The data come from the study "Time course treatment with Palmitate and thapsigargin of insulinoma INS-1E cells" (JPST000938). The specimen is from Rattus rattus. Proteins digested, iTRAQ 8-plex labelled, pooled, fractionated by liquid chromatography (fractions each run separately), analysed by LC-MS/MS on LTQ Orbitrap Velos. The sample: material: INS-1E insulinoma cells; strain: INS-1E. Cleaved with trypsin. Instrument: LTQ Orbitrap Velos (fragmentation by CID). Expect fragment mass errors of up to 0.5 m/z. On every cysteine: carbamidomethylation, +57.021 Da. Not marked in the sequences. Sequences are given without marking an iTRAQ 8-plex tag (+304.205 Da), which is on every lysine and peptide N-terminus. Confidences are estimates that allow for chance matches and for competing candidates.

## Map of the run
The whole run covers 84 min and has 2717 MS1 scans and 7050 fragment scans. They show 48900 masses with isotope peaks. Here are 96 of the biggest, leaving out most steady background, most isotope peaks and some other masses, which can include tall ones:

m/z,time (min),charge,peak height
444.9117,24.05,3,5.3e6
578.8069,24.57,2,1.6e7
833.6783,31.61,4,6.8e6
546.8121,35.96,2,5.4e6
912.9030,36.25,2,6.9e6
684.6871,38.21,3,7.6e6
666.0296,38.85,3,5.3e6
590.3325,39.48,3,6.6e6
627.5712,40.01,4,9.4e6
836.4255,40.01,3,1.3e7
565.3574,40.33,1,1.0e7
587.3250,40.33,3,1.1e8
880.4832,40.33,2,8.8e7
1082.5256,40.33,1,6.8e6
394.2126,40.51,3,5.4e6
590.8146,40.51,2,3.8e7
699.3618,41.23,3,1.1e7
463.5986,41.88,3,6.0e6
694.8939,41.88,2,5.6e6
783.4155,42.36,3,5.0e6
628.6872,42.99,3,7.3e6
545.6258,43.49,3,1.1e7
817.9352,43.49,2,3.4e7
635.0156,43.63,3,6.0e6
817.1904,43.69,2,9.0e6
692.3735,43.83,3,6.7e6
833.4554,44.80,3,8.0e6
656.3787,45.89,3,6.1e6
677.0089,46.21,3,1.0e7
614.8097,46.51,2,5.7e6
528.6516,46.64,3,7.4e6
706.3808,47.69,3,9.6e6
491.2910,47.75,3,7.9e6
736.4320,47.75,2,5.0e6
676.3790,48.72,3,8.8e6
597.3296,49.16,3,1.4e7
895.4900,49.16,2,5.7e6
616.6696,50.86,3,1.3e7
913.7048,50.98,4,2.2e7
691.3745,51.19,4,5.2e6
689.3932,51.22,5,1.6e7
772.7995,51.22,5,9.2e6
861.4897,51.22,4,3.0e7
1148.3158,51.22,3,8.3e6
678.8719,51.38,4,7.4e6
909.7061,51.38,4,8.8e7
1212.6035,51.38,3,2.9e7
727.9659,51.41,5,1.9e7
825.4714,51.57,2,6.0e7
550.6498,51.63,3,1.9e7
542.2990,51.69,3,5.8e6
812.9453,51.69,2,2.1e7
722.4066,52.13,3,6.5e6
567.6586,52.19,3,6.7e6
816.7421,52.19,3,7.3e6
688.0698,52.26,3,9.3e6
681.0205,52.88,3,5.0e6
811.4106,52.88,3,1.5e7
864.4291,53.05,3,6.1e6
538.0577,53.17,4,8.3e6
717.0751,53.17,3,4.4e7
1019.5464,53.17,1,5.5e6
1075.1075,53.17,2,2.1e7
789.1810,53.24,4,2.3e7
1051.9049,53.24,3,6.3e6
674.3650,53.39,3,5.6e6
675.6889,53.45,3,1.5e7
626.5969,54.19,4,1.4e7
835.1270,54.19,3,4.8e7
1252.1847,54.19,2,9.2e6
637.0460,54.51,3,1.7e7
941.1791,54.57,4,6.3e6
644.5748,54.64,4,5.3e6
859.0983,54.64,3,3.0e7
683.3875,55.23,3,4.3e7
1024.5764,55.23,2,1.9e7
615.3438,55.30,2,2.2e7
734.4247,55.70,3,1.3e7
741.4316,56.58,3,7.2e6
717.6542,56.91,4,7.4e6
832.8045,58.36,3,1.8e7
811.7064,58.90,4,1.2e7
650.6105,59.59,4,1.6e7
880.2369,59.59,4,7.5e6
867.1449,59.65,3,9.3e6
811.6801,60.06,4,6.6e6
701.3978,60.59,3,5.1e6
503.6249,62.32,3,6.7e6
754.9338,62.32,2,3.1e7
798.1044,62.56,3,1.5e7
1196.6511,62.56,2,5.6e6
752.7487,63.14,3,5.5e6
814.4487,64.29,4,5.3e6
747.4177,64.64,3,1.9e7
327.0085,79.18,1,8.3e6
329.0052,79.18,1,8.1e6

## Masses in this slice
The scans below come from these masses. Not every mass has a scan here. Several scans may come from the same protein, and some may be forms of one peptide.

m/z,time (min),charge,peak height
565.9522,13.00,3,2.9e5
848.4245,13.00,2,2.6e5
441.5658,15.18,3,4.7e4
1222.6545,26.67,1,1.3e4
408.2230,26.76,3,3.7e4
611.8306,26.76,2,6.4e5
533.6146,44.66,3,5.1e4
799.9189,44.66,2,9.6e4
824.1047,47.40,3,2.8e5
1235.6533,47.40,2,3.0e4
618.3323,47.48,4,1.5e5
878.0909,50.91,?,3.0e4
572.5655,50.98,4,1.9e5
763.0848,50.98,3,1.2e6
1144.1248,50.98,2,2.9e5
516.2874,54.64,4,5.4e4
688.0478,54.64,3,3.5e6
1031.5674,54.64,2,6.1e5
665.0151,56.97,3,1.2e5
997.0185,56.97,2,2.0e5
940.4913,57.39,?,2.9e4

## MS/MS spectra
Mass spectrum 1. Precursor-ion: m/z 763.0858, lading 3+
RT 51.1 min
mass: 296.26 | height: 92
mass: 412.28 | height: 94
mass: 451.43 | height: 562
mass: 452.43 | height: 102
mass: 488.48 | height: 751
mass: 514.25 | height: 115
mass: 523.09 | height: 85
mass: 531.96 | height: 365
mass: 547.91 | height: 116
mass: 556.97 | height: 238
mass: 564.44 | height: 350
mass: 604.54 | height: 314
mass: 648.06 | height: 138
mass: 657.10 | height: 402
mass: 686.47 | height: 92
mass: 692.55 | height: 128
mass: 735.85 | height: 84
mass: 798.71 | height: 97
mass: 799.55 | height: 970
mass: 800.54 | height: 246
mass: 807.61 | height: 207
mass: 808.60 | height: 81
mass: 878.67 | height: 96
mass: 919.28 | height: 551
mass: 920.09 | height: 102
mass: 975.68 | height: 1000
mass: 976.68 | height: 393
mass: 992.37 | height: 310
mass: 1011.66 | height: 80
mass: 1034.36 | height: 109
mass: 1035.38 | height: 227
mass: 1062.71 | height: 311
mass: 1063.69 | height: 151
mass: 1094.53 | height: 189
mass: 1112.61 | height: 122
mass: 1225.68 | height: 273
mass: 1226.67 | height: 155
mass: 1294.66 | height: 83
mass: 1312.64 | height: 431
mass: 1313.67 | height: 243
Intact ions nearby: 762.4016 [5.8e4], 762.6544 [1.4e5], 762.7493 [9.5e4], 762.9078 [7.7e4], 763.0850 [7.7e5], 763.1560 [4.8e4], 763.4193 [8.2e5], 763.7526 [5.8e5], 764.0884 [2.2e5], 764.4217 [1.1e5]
Peak assignments: y1 (451.43) | y2 (564.44) | y3 (692.55) | y4 (807.61) | y5 (878.67) | y6 (975.68) | y6^2 (488.48) | y7 (1062.71) | y7^2 (531.96) | b3 (686.47) | b4 (799.55) | b6 (1011.66) | b7 (1112.61) | b7^2 (556.97) | b8 (1225.68) | b9 (1312.64) | b9^2 (657.10) | b12^2 (798.71) | b14^2 (919.28) | y7-18^2 (523.09) | b7-18^2 (547.91) | b8-18^2 (604.54) | b9-18^2 (648.06) | y1 iso1 (452.43) | b4 iso1 (800.54) | y4 iso1 (808.60) | y6 iso1 (976.68) | y7 iso1 (1063.69) | b8 iso1 (1226.67) | b9 iso1 (1313.67)
Ranking:
#1 AM[Oxidation]YLPDTLSPADQLK, 99%

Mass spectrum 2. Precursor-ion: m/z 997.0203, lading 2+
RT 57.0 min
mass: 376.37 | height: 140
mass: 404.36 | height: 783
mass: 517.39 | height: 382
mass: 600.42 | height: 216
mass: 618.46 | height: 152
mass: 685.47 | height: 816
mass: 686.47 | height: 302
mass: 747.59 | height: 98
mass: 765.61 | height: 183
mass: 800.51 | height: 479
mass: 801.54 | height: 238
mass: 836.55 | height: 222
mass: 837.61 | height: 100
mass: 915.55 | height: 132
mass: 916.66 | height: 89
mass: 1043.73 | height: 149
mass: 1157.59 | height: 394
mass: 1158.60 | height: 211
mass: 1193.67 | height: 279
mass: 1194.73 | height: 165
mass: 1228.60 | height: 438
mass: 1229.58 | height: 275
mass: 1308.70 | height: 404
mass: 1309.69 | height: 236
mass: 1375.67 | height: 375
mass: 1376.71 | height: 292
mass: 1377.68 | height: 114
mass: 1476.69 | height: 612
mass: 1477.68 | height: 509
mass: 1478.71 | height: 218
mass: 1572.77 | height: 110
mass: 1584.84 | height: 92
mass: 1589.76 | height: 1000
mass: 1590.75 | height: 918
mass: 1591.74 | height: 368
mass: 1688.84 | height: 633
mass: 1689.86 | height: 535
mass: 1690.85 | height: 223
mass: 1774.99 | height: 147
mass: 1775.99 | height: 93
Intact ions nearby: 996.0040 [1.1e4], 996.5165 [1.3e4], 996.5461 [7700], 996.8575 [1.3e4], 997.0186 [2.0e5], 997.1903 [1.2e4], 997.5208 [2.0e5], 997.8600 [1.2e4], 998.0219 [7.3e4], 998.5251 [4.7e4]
Peak assignments: y5 (685.47) | y6 (800.51) | y7 (915.55) | y9 (1157.59) | y10 (1228.60) | y11 (1375.67) | y12 (1476.69) | y13 (1589.76) | b1 (404.36) | b2 (517.39) | b3 (618.46) | b4 (765.61) | b5 (836.55) | b8 (1193.67) | b9 (1308.70) | b11 (1584.84) | y13-17 (1572.77) | b3-18 (600.42) | b4-18 (747.59) | a1 (376.37) | y5 iso1 (686.47) | y6 iso1 (801.54) | b5 iso1 (837.61) | y7 iso1 (916.66) | y9 iso1 (1158.60) | b8 iso1 (1194.73) | y10 iso1 (1229.58) | b9 iso1 (1309.69) | y11 iso1 (1376.71) | y12 iso1 (1477.68) | y13 iso1 (1590.75)
Ranking:
#1 VITFANQDDYISFR, 99%

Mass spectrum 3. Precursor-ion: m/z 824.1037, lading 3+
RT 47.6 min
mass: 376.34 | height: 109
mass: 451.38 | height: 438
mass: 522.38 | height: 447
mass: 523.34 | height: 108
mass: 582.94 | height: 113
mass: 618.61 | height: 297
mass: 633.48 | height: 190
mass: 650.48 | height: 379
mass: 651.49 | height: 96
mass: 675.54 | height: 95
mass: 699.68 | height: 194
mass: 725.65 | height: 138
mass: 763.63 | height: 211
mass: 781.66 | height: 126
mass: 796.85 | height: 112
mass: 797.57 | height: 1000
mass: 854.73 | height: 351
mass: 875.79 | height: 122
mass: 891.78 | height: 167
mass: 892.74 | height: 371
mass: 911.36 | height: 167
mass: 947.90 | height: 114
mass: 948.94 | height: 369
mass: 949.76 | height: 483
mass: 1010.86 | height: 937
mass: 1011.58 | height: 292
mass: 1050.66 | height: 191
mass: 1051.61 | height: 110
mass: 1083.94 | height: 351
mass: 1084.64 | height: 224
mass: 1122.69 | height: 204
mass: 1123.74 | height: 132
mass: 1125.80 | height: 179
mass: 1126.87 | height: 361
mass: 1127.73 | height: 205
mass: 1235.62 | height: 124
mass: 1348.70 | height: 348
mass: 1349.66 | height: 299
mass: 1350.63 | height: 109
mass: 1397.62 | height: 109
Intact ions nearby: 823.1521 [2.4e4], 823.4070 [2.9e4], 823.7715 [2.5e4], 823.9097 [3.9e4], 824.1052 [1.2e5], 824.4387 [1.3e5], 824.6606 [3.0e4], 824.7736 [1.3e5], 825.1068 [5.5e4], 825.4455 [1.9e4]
Peak assignments: y1 (451.38) | y2 (522.38) | y3 (650.48) | y4 (763.63) | y5 (892.74) | y7 (1122.69) | b1 (376.34) | b8^2 (582.94) | b9 (1235.62) | b10 (1348.70) | b11^2 (725.65) | b13^2 (854.73) | b14^2 (911.36) | b16^2 (1010.86) | y3-17 (633.48) | y8^2 or b9^2 (618.61) | y2 iso1 (523.34) | y3 iso1 (651.49) | y7 iso1 (1123.74) | b10 iso1 (1349.66)
Ranking:
#1 AGLNQNM[Oxidation]DAITEELQAK, 99%

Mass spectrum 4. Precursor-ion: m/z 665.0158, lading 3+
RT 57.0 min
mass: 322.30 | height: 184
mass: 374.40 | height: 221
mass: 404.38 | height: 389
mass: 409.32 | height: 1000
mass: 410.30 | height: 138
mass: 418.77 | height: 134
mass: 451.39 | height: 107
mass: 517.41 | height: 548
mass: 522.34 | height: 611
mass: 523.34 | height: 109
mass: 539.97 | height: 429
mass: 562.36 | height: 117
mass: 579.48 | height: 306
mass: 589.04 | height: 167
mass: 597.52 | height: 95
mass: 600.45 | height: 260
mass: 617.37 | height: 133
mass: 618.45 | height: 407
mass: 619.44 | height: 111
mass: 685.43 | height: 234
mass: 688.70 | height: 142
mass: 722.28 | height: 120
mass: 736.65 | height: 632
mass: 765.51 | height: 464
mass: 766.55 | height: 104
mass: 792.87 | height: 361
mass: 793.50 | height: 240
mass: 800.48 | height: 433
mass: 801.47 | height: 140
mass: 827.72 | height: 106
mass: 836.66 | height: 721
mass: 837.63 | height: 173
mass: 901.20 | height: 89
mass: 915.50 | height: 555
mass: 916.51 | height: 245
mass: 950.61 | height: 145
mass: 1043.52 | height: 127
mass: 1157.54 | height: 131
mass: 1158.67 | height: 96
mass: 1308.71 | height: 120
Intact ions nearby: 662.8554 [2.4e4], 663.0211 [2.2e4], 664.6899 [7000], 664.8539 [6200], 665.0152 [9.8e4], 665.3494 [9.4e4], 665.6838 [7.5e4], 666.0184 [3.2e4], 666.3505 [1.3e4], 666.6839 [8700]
The same neutral mass as scan 2, at another charge and at about the same time. The peaks in common include that scan's b2, b3, b4, b9, y5, y6, y7 and y9.
Peak assignments: y2 (322.30) | y3 (409.32) | y4 (522.34) | y5 (685.43) | y6 (800.48) | y7 (915.50) | y8 (1043.52) | y9 (1157.54) | y9^2 (579.48) | y11^2 (688.70) | b1 (404.38) | b2 (517.41) | b3 (618.45) | b4 (765.51) | b6 (950.61) | b7^2 (539.97) | b8^2 (597.52) | b9 (1308.71) | b10^2 (736.65) | b11^2 (792.87) | b3-18 (600.45) | b12-18^2 (827.72) | b13-18^2 (901.20) | b12^2 or b5 (836.66) | y3 iso1 (410.30) | y4 iso1 (523.34) | b3 iso1 (619.44) | b4 iso1 (766.55) | y6 iso1 (801.47) | y7 iso1 (916.51) | y9 iso1 (1158.67)
Ranking:
#1 VITFANQDDYISFR, 99%

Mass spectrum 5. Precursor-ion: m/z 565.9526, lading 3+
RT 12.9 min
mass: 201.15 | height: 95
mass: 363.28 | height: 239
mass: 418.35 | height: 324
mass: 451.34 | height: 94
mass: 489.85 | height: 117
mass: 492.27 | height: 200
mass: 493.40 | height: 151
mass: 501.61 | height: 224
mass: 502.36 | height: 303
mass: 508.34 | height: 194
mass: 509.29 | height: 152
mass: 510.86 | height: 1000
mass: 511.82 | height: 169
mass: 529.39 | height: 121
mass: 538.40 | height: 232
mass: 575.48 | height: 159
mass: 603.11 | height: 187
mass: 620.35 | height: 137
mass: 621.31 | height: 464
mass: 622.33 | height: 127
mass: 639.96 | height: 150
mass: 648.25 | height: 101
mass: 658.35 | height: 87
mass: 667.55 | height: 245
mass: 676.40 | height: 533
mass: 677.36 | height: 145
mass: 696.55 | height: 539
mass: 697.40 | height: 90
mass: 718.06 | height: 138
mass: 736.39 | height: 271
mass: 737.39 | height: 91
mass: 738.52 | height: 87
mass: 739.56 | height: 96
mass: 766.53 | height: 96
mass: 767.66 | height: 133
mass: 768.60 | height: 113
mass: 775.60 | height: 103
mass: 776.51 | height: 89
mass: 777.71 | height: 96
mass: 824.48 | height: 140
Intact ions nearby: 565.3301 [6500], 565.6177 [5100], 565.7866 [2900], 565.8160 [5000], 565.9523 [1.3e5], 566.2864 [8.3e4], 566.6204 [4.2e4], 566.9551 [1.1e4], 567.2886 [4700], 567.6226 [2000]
Peak assignments: y3 (363.28) | y4 (492.27) | y5 (621.31) | y6 (736.39) | y8^2 (510.86) | y9^2 (575.48) | y10^2 (639.96) | b1 (418.35) | b3 (676.40) | b6^2 (538.40) | b7^2 (603.11) | b8^2 (667.55) | b9^2 (718.06) | b2-18 or b6-18^2 (529.39) | b8-18^2 or b3-18 (658.35) | y5 iso1 (622.33) | b3 iso1 (677.36) | y6 iso1 (737.39)
Ranking:
#1 LEEQRDEETSR, 99%

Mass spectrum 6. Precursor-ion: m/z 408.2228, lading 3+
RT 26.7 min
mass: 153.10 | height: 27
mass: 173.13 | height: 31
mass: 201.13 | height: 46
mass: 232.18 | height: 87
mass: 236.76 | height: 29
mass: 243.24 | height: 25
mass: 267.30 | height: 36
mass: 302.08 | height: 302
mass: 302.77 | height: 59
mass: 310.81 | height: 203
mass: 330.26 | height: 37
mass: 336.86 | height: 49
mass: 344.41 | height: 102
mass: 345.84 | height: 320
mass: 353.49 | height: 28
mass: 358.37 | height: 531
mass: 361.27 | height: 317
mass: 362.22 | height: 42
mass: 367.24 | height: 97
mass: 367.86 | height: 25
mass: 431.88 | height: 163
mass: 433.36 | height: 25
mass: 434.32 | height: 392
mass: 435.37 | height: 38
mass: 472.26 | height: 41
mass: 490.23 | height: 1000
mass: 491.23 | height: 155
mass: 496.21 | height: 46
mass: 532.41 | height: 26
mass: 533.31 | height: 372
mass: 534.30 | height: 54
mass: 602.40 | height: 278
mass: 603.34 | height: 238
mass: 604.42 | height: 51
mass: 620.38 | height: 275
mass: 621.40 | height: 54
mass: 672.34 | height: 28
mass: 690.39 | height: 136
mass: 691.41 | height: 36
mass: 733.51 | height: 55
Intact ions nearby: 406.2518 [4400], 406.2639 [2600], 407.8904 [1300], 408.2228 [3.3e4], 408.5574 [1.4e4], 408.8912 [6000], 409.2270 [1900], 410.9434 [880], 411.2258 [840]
Peak assignments: y2 (232.18) | y3 (361.27) | y4 (490.23) | y5^2 (302.08) | y6 (690.39) | y6^2 (345.84) | b1 (434.32) | b2 (533.31) | b3 (620.38) | b3^2 (310.81) | b4 (733.51) | b4^2 (367.24) | b5^2 (431.88) | y4-18 (472.26) | y6-18 (672.34) | b3-18 (602.40) | b4-18^2 (358.37) | y3 iso1 (362.22) | b1 iso1 (435.37) | y4 iso1 (491.23) | b2 iso1 (534.30) | b3 iso1 (621.40) | y6 iso1 (691.41)
Ranking:
#1 EVSLEEGR, 99%

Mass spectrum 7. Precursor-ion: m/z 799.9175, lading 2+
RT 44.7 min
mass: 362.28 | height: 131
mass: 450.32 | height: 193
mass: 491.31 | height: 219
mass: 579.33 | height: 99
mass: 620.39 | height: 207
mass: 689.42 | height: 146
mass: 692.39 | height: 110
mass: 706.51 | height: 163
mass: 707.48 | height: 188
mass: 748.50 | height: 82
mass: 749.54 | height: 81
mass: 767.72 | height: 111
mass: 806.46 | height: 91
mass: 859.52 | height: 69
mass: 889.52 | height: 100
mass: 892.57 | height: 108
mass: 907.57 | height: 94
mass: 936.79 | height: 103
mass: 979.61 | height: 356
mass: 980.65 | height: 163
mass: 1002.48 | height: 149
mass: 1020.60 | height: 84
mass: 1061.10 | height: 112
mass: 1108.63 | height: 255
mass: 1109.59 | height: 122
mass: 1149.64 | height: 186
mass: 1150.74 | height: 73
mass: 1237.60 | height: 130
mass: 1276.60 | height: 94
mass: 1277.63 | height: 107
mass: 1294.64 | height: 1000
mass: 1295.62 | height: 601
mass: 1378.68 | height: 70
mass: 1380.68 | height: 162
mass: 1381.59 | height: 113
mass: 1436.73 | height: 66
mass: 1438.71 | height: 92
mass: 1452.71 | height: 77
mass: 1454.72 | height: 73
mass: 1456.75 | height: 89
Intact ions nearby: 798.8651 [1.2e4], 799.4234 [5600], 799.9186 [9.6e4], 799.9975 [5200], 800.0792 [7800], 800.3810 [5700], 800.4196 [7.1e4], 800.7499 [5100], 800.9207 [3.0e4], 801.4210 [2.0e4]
Peak assignments: y3 (450.32) | y4 (579.33) | y5 (692.39) | y7 (892.57) | y8 (979.61) | y9 (1108.63) | y10 (1237.60) | b1 (362.28) | b2 (491.31) | b3 (620.39) | b4 (707.48) | b5 (806.46) | b6 (907.57) | b7 (1020.60) | b8 (1149.64) | b9 (1277.63) | b4-18 (689.42) | b6-18 (889.52) | y8 iso1 (980.65) | y9 iso1 (1109.59) | b8 iso1 (1150.74)
Ranking:
#1 GEESVTLEQFR, 99%

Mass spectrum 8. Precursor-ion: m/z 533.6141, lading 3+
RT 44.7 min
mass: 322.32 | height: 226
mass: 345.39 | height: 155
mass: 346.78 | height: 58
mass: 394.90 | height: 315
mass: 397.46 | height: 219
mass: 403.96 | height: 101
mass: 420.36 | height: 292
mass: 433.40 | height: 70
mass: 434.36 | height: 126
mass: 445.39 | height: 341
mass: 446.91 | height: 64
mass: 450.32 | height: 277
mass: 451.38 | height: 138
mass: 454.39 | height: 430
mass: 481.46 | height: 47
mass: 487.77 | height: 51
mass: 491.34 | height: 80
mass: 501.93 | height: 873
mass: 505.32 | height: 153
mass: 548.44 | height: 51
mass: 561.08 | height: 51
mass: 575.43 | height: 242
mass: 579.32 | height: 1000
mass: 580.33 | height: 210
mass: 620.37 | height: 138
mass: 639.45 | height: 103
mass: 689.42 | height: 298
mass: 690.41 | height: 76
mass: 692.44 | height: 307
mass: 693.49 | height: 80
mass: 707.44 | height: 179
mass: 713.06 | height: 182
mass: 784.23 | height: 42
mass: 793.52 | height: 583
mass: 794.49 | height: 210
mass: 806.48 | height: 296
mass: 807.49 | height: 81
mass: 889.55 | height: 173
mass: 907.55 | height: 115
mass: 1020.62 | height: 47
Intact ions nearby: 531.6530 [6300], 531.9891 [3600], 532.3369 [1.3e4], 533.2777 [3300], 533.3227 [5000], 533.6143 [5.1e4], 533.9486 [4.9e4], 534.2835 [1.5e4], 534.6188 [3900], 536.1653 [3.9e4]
Same neutral mass as scan 7, in a different charge state and at about the same time. The peaks in common include that scan's b3, b4, b5, b6, b7, y3, y4 and y5.
Peak assignments: y2 (322.32) | y3 (450.32) | y4 (579.32) | y5 (692.44) | y5^2 (346.78) | y6 (793.52) | y6^2 (397.46) | y7^2 (446.91) | b2 (491.34) | b3 (620.37) | b4 (707.44) | b5 (806.48) | b5^2 (403.96) | b6 (907.55) | b6^2 (454.39) | b7 (1020.62) | b8^2 (575.43) | b9^2 (639.45) | b10^2 (713.06) | y3-17 (433.40) | y8-18^2 (481.46) | b4-18 (689.42) | b5-18^2 (394.90) | b6-18 (889.55) | b6-18^2 (445.39) | b7-18^2 (501.93) | y4 iso1 (580.33) | b4-18 iso1 (690.41) | y5 iso1 (693.49) | y6 iso1 (794.49) | b5 iso1 (807.49)
Ranking:
#1 GEESVTLEQFR, 99%

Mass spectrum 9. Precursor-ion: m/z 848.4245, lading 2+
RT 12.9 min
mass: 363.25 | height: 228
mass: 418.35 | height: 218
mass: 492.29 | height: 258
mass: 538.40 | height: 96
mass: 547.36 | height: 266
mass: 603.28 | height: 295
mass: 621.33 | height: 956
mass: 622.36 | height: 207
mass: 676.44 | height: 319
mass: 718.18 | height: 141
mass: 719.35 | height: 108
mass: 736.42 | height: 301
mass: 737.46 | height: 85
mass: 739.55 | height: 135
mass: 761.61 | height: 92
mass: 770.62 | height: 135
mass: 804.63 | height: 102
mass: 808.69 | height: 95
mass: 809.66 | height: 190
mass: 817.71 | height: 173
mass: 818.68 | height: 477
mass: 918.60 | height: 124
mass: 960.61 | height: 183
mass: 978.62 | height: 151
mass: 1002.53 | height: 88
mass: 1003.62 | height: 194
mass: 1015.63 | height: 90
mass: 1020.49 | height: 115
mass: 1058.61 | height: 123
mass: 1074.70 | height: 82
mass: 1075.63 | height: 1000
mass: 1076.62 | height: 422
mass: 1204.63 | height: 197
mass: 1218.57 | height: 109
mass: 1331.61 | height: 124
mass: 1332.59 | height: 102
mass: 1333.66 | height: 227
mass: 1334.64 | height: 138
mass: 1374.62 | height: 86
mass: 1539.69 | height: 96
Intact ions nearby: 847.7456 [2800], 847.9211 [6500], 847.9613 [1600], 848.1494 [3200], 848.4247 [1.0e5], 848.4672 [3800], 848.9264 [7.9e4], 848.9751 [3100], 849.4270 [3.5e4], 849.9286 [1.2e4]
Same neutral mass as scan 5, in a different charge state and at about the same time. Shared peaks include that scan's b1, b3, b6^2, y3, y4, y5 and y6.
Peak assignments: y3 (363.25) | y4 (492.29) | y5 (621.33) | y6 (736.42) | y8 (1020.49) | b1 (418.35) | b2 (547.36) | b3 (676.44) | b4 (804.63) | b5 (960.61) | b6 (1075.63) | b6^2 (538.40) | b7 (1204.63) | b8 (1333.66) | b10^2 (761.61) | y5-18 (603.28) | y8-18 (1002.53) | b6-17 (1058.61) | y5 iso1 (622.36) | y6 iso1 (737.46) | b6 iso1 (1076.62) | b8 iso1 (1334.64)
Ranking:
#1 LEEQRDEETSR, 99%

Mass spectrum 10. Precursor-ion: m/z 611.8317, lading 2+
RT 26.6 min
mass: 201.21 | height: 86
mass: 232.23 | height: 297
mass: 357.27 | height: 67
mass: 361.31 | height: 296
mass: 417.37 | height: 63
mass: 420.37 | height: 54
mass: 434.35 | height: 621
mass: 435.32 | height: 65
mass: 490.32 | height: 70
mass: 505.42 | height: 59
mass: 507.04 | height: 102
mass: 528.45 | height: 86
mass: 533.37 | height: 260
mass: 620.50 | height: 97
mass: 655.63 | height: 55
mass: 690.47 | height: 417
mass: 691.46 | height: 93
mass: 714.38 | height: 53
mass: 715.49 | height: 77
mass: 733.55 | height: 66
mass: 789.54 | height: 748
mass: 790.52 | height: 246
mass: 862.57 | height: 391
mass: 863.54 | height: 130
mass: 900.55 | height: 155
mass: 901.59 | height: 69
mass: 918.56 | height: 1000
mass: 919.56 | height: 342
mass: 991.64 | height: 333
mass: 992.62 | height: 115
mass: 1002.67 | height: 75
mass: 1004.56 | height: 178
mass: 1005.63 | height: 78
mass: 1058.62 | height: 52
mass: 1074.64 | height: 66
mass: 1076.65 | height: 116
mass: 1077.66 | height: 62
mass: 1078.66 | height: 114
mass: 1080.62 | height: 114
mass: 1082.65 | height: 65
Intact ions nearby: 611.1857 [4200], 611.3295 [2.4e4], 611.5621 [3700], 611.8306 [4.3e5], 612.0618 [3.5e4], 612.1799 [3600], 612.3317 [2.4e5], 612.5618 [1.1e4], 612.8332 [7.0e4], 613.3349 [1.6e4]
The same neutral mass as scan 6, in a different charge state and at about the same time. Recurring here: that scan's b1, b2, b3, b4, y2, y3, y4 and y6.
Peak assignments: y2 (232.23) | y3 (361.31) | y4 (490.32) | y6 (690.47) | y7 (789.54) | b1 (434.35) | b2 (533.37) | b3 (620.50) | b4 (733.55) | b5 (862.57) | b6 (991.64) | b4-18 (715.49) | a2 (505.42) | b1 iso1 (435.32) | y6 iso1 (691.46) | y7 iso1 (790.52) | b5 iso1 (863.54) | b6 iso1 (992.62)
Ranking:
#1 EVSLEEGR, 99%

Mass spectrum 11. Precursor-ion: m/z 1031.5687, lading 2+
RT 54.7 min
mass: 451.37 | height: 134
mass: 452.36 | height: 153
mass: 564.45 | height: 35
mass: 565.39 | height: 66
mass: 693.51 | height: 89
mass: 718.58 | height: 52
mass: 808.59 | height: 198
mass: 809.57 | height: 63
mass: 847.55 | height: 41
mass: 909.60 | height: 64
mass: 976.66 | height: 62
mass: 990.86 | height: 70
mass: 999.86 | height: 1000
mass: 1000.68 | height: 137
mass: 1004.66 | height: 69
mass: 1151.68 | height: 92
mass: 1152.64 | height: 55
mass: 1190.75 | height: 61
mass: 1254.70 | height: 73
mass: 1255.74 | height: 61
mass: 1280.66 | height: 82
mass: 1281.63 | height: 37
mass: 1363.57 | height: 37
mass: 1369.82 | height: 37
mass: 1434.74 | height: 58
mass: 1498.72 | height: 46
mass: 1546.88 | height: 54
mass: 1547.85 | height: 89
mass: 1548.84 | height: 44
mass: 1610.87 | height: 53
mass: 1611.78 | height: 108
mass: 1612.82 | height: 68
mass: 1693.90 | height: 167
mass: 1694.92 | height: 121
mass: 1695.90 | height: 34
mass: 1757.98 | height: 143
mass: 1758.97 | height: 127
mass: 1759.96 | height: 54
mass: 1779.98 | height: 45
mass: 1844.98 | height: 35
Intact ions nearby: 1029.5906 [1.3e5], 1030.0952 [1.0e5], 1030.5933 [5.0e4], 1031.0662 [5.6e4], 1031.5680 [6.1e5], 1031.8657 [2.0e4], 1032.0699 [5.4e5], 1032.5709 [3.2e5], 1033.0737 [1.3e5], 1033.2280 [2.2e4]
Peak assignments: y1 (451.37) | y2 (564.45) | y8 (1254.70) | y9 (1369.82) | y11 (1610.87) | b1 (452.36) | b2 (565.39) | b3 (693.51) | b4 (808.59) | b5 (909.60) | b7 (1151.68) | b8 (1280.66) | b10 (1498.72) | b11 (1611.78) | b6-18 (1004.66) | b4 iso1 (809.57) | b7 iso1 (1152.64) | y8 iso1 (1255.74) | b8 iso1 (1281.63) | b11 iso1 (1612.82)
Ranking:
#1 FLQDTIEEM[Oxidation]ALK, 99%

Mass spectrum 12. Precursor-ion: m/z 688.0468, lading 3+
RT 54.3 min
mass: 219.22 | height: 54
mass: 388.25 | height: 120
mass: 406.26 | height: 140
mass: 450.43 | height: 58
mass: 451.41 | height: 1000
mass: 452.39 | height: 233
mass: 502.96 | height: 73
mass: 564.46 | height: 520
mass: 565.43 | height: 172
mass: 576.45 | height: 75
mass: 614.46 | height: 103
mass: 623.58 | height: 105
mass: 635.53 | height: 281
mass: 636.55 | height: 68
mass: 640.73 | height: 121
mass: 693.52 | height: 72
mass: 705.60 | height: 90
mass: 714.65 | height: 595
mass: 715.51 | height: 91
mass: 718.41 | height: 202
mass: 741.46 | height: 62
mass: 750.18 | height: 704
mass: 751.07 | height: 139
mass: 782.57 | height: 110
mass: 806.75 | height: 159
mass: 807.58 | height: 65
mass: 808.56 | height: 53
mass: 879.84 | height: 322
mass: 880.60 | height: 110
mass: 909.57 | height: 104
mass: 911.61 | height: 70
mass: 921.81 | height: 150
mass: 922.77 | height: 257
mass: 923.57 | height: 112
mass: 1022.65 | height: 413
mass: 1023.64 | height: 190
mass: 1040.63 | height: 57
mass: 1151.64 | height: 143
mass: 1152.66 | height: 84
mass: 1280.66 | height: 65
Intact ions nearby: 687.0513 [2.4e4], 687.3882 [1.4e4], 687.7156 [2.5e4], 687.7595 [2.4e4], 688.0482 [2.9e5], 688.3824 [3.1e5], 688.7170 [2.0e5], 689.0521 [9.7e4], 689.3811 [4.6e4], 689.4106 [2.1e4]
Same neutral mass as scan 11, at another charge and at about the same time. The peaks in common include scan 11's b3, b4, b5, b7, b8, y1 and y2.
Peak assignments: y1 (451.41) | y2 (564.46) | y3 (635.53) | y4 (782.57) | y5 (911.61) | y6 (1040.63) | b3 (693.52) | b4 (808.56) | b5 (909.57) | b6 (1022.65) | b7 (1151.64) | b7^2 (576.45) | b8 (1280.66) | b8^2 (640.73) | b9^2 (714.65) | b10^2 (750.18) | b11^2 (806.75) | b6-18^2 (502.96) | b9-18^2 (705.60) | y3 iso1 (636.55) | b6 iso1 (1023.64) | b7 iso1 (1152.66)
Ranking:
#1 FLQDTIEEM[Oxidation]ALK, 99%

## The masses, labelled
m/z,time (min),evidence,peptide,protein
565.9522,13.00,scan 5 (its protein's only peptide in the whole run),LEEQRDEETSR,Myo18a (rests on one peptide)
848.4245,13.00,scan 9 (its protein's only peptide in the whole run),LEEQRDEETSR,Myo18a (rests on one peptide)
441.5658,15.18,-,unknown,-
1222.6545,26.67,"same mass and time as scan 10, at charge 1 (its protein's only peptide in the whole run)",EVSLEEGR,Rem2 (rests on one peptide)
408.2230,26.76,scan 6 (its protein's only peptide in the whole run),EVSLEEGR,Rem2 (rests on one peptide)
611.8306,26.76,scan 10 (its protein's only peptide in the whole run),EVSLEEGR,Rem2 (rests on one peptide)
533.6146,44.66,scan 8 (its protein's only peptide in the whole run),GEESVTLEQFR,Zzef1 (rests on one peptide)
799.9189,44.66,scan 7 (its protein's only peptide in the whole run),GEESVTLEQFR,Zzef1 (rests on one peptide)
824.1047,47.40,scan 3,AGLNQNM[Oxidation]DAITEELQAK,Macf1
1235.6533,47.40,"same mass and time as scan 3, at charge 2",AGLNQNM[Oxidation]DAITEELQAK,Macf1
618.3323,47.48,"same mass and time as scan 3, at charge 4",AGLNQNM[Oxidation]DAITEELQAK,Macf1
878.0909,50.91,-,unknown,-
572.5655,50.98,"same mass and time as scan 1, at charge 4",AM[Oxidation]YLPDTLSPADQLK,Letm1
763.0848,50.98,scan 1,AM[Oxidation]YLPDTLSPADQLK,Letm1
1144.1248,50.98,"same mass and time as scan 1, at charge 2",AM[Oxidation]YLPDTLSPADQLK,Letm1
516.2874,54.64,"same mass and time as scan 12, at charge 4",FLQDTIEEM[Oxidation]ALK,Letm1
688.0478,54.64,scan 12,FLQDTIEEM[Oxidation]ALK,Letm1
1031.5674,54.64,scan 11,FLQDTIEEM[Oxidation]ALK,Letm1
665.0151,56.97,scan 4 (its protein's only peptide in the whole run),VITFANQDDYISFR,Imp4 (rests on one peptide)
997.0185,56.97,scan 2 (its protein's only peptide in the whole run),VITFANQDDYISFR,Imp4 (rests on one peptide)
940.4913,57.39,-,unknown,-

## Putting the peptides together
- Scans 1, 11 and 12: 2 peptides of Mitochondrial proton/calcium exchanger protein (Letm1, Q5XIN6, Rattus norvegicus). These scans cover residues 262-273 and 419-433 of its 739 residues.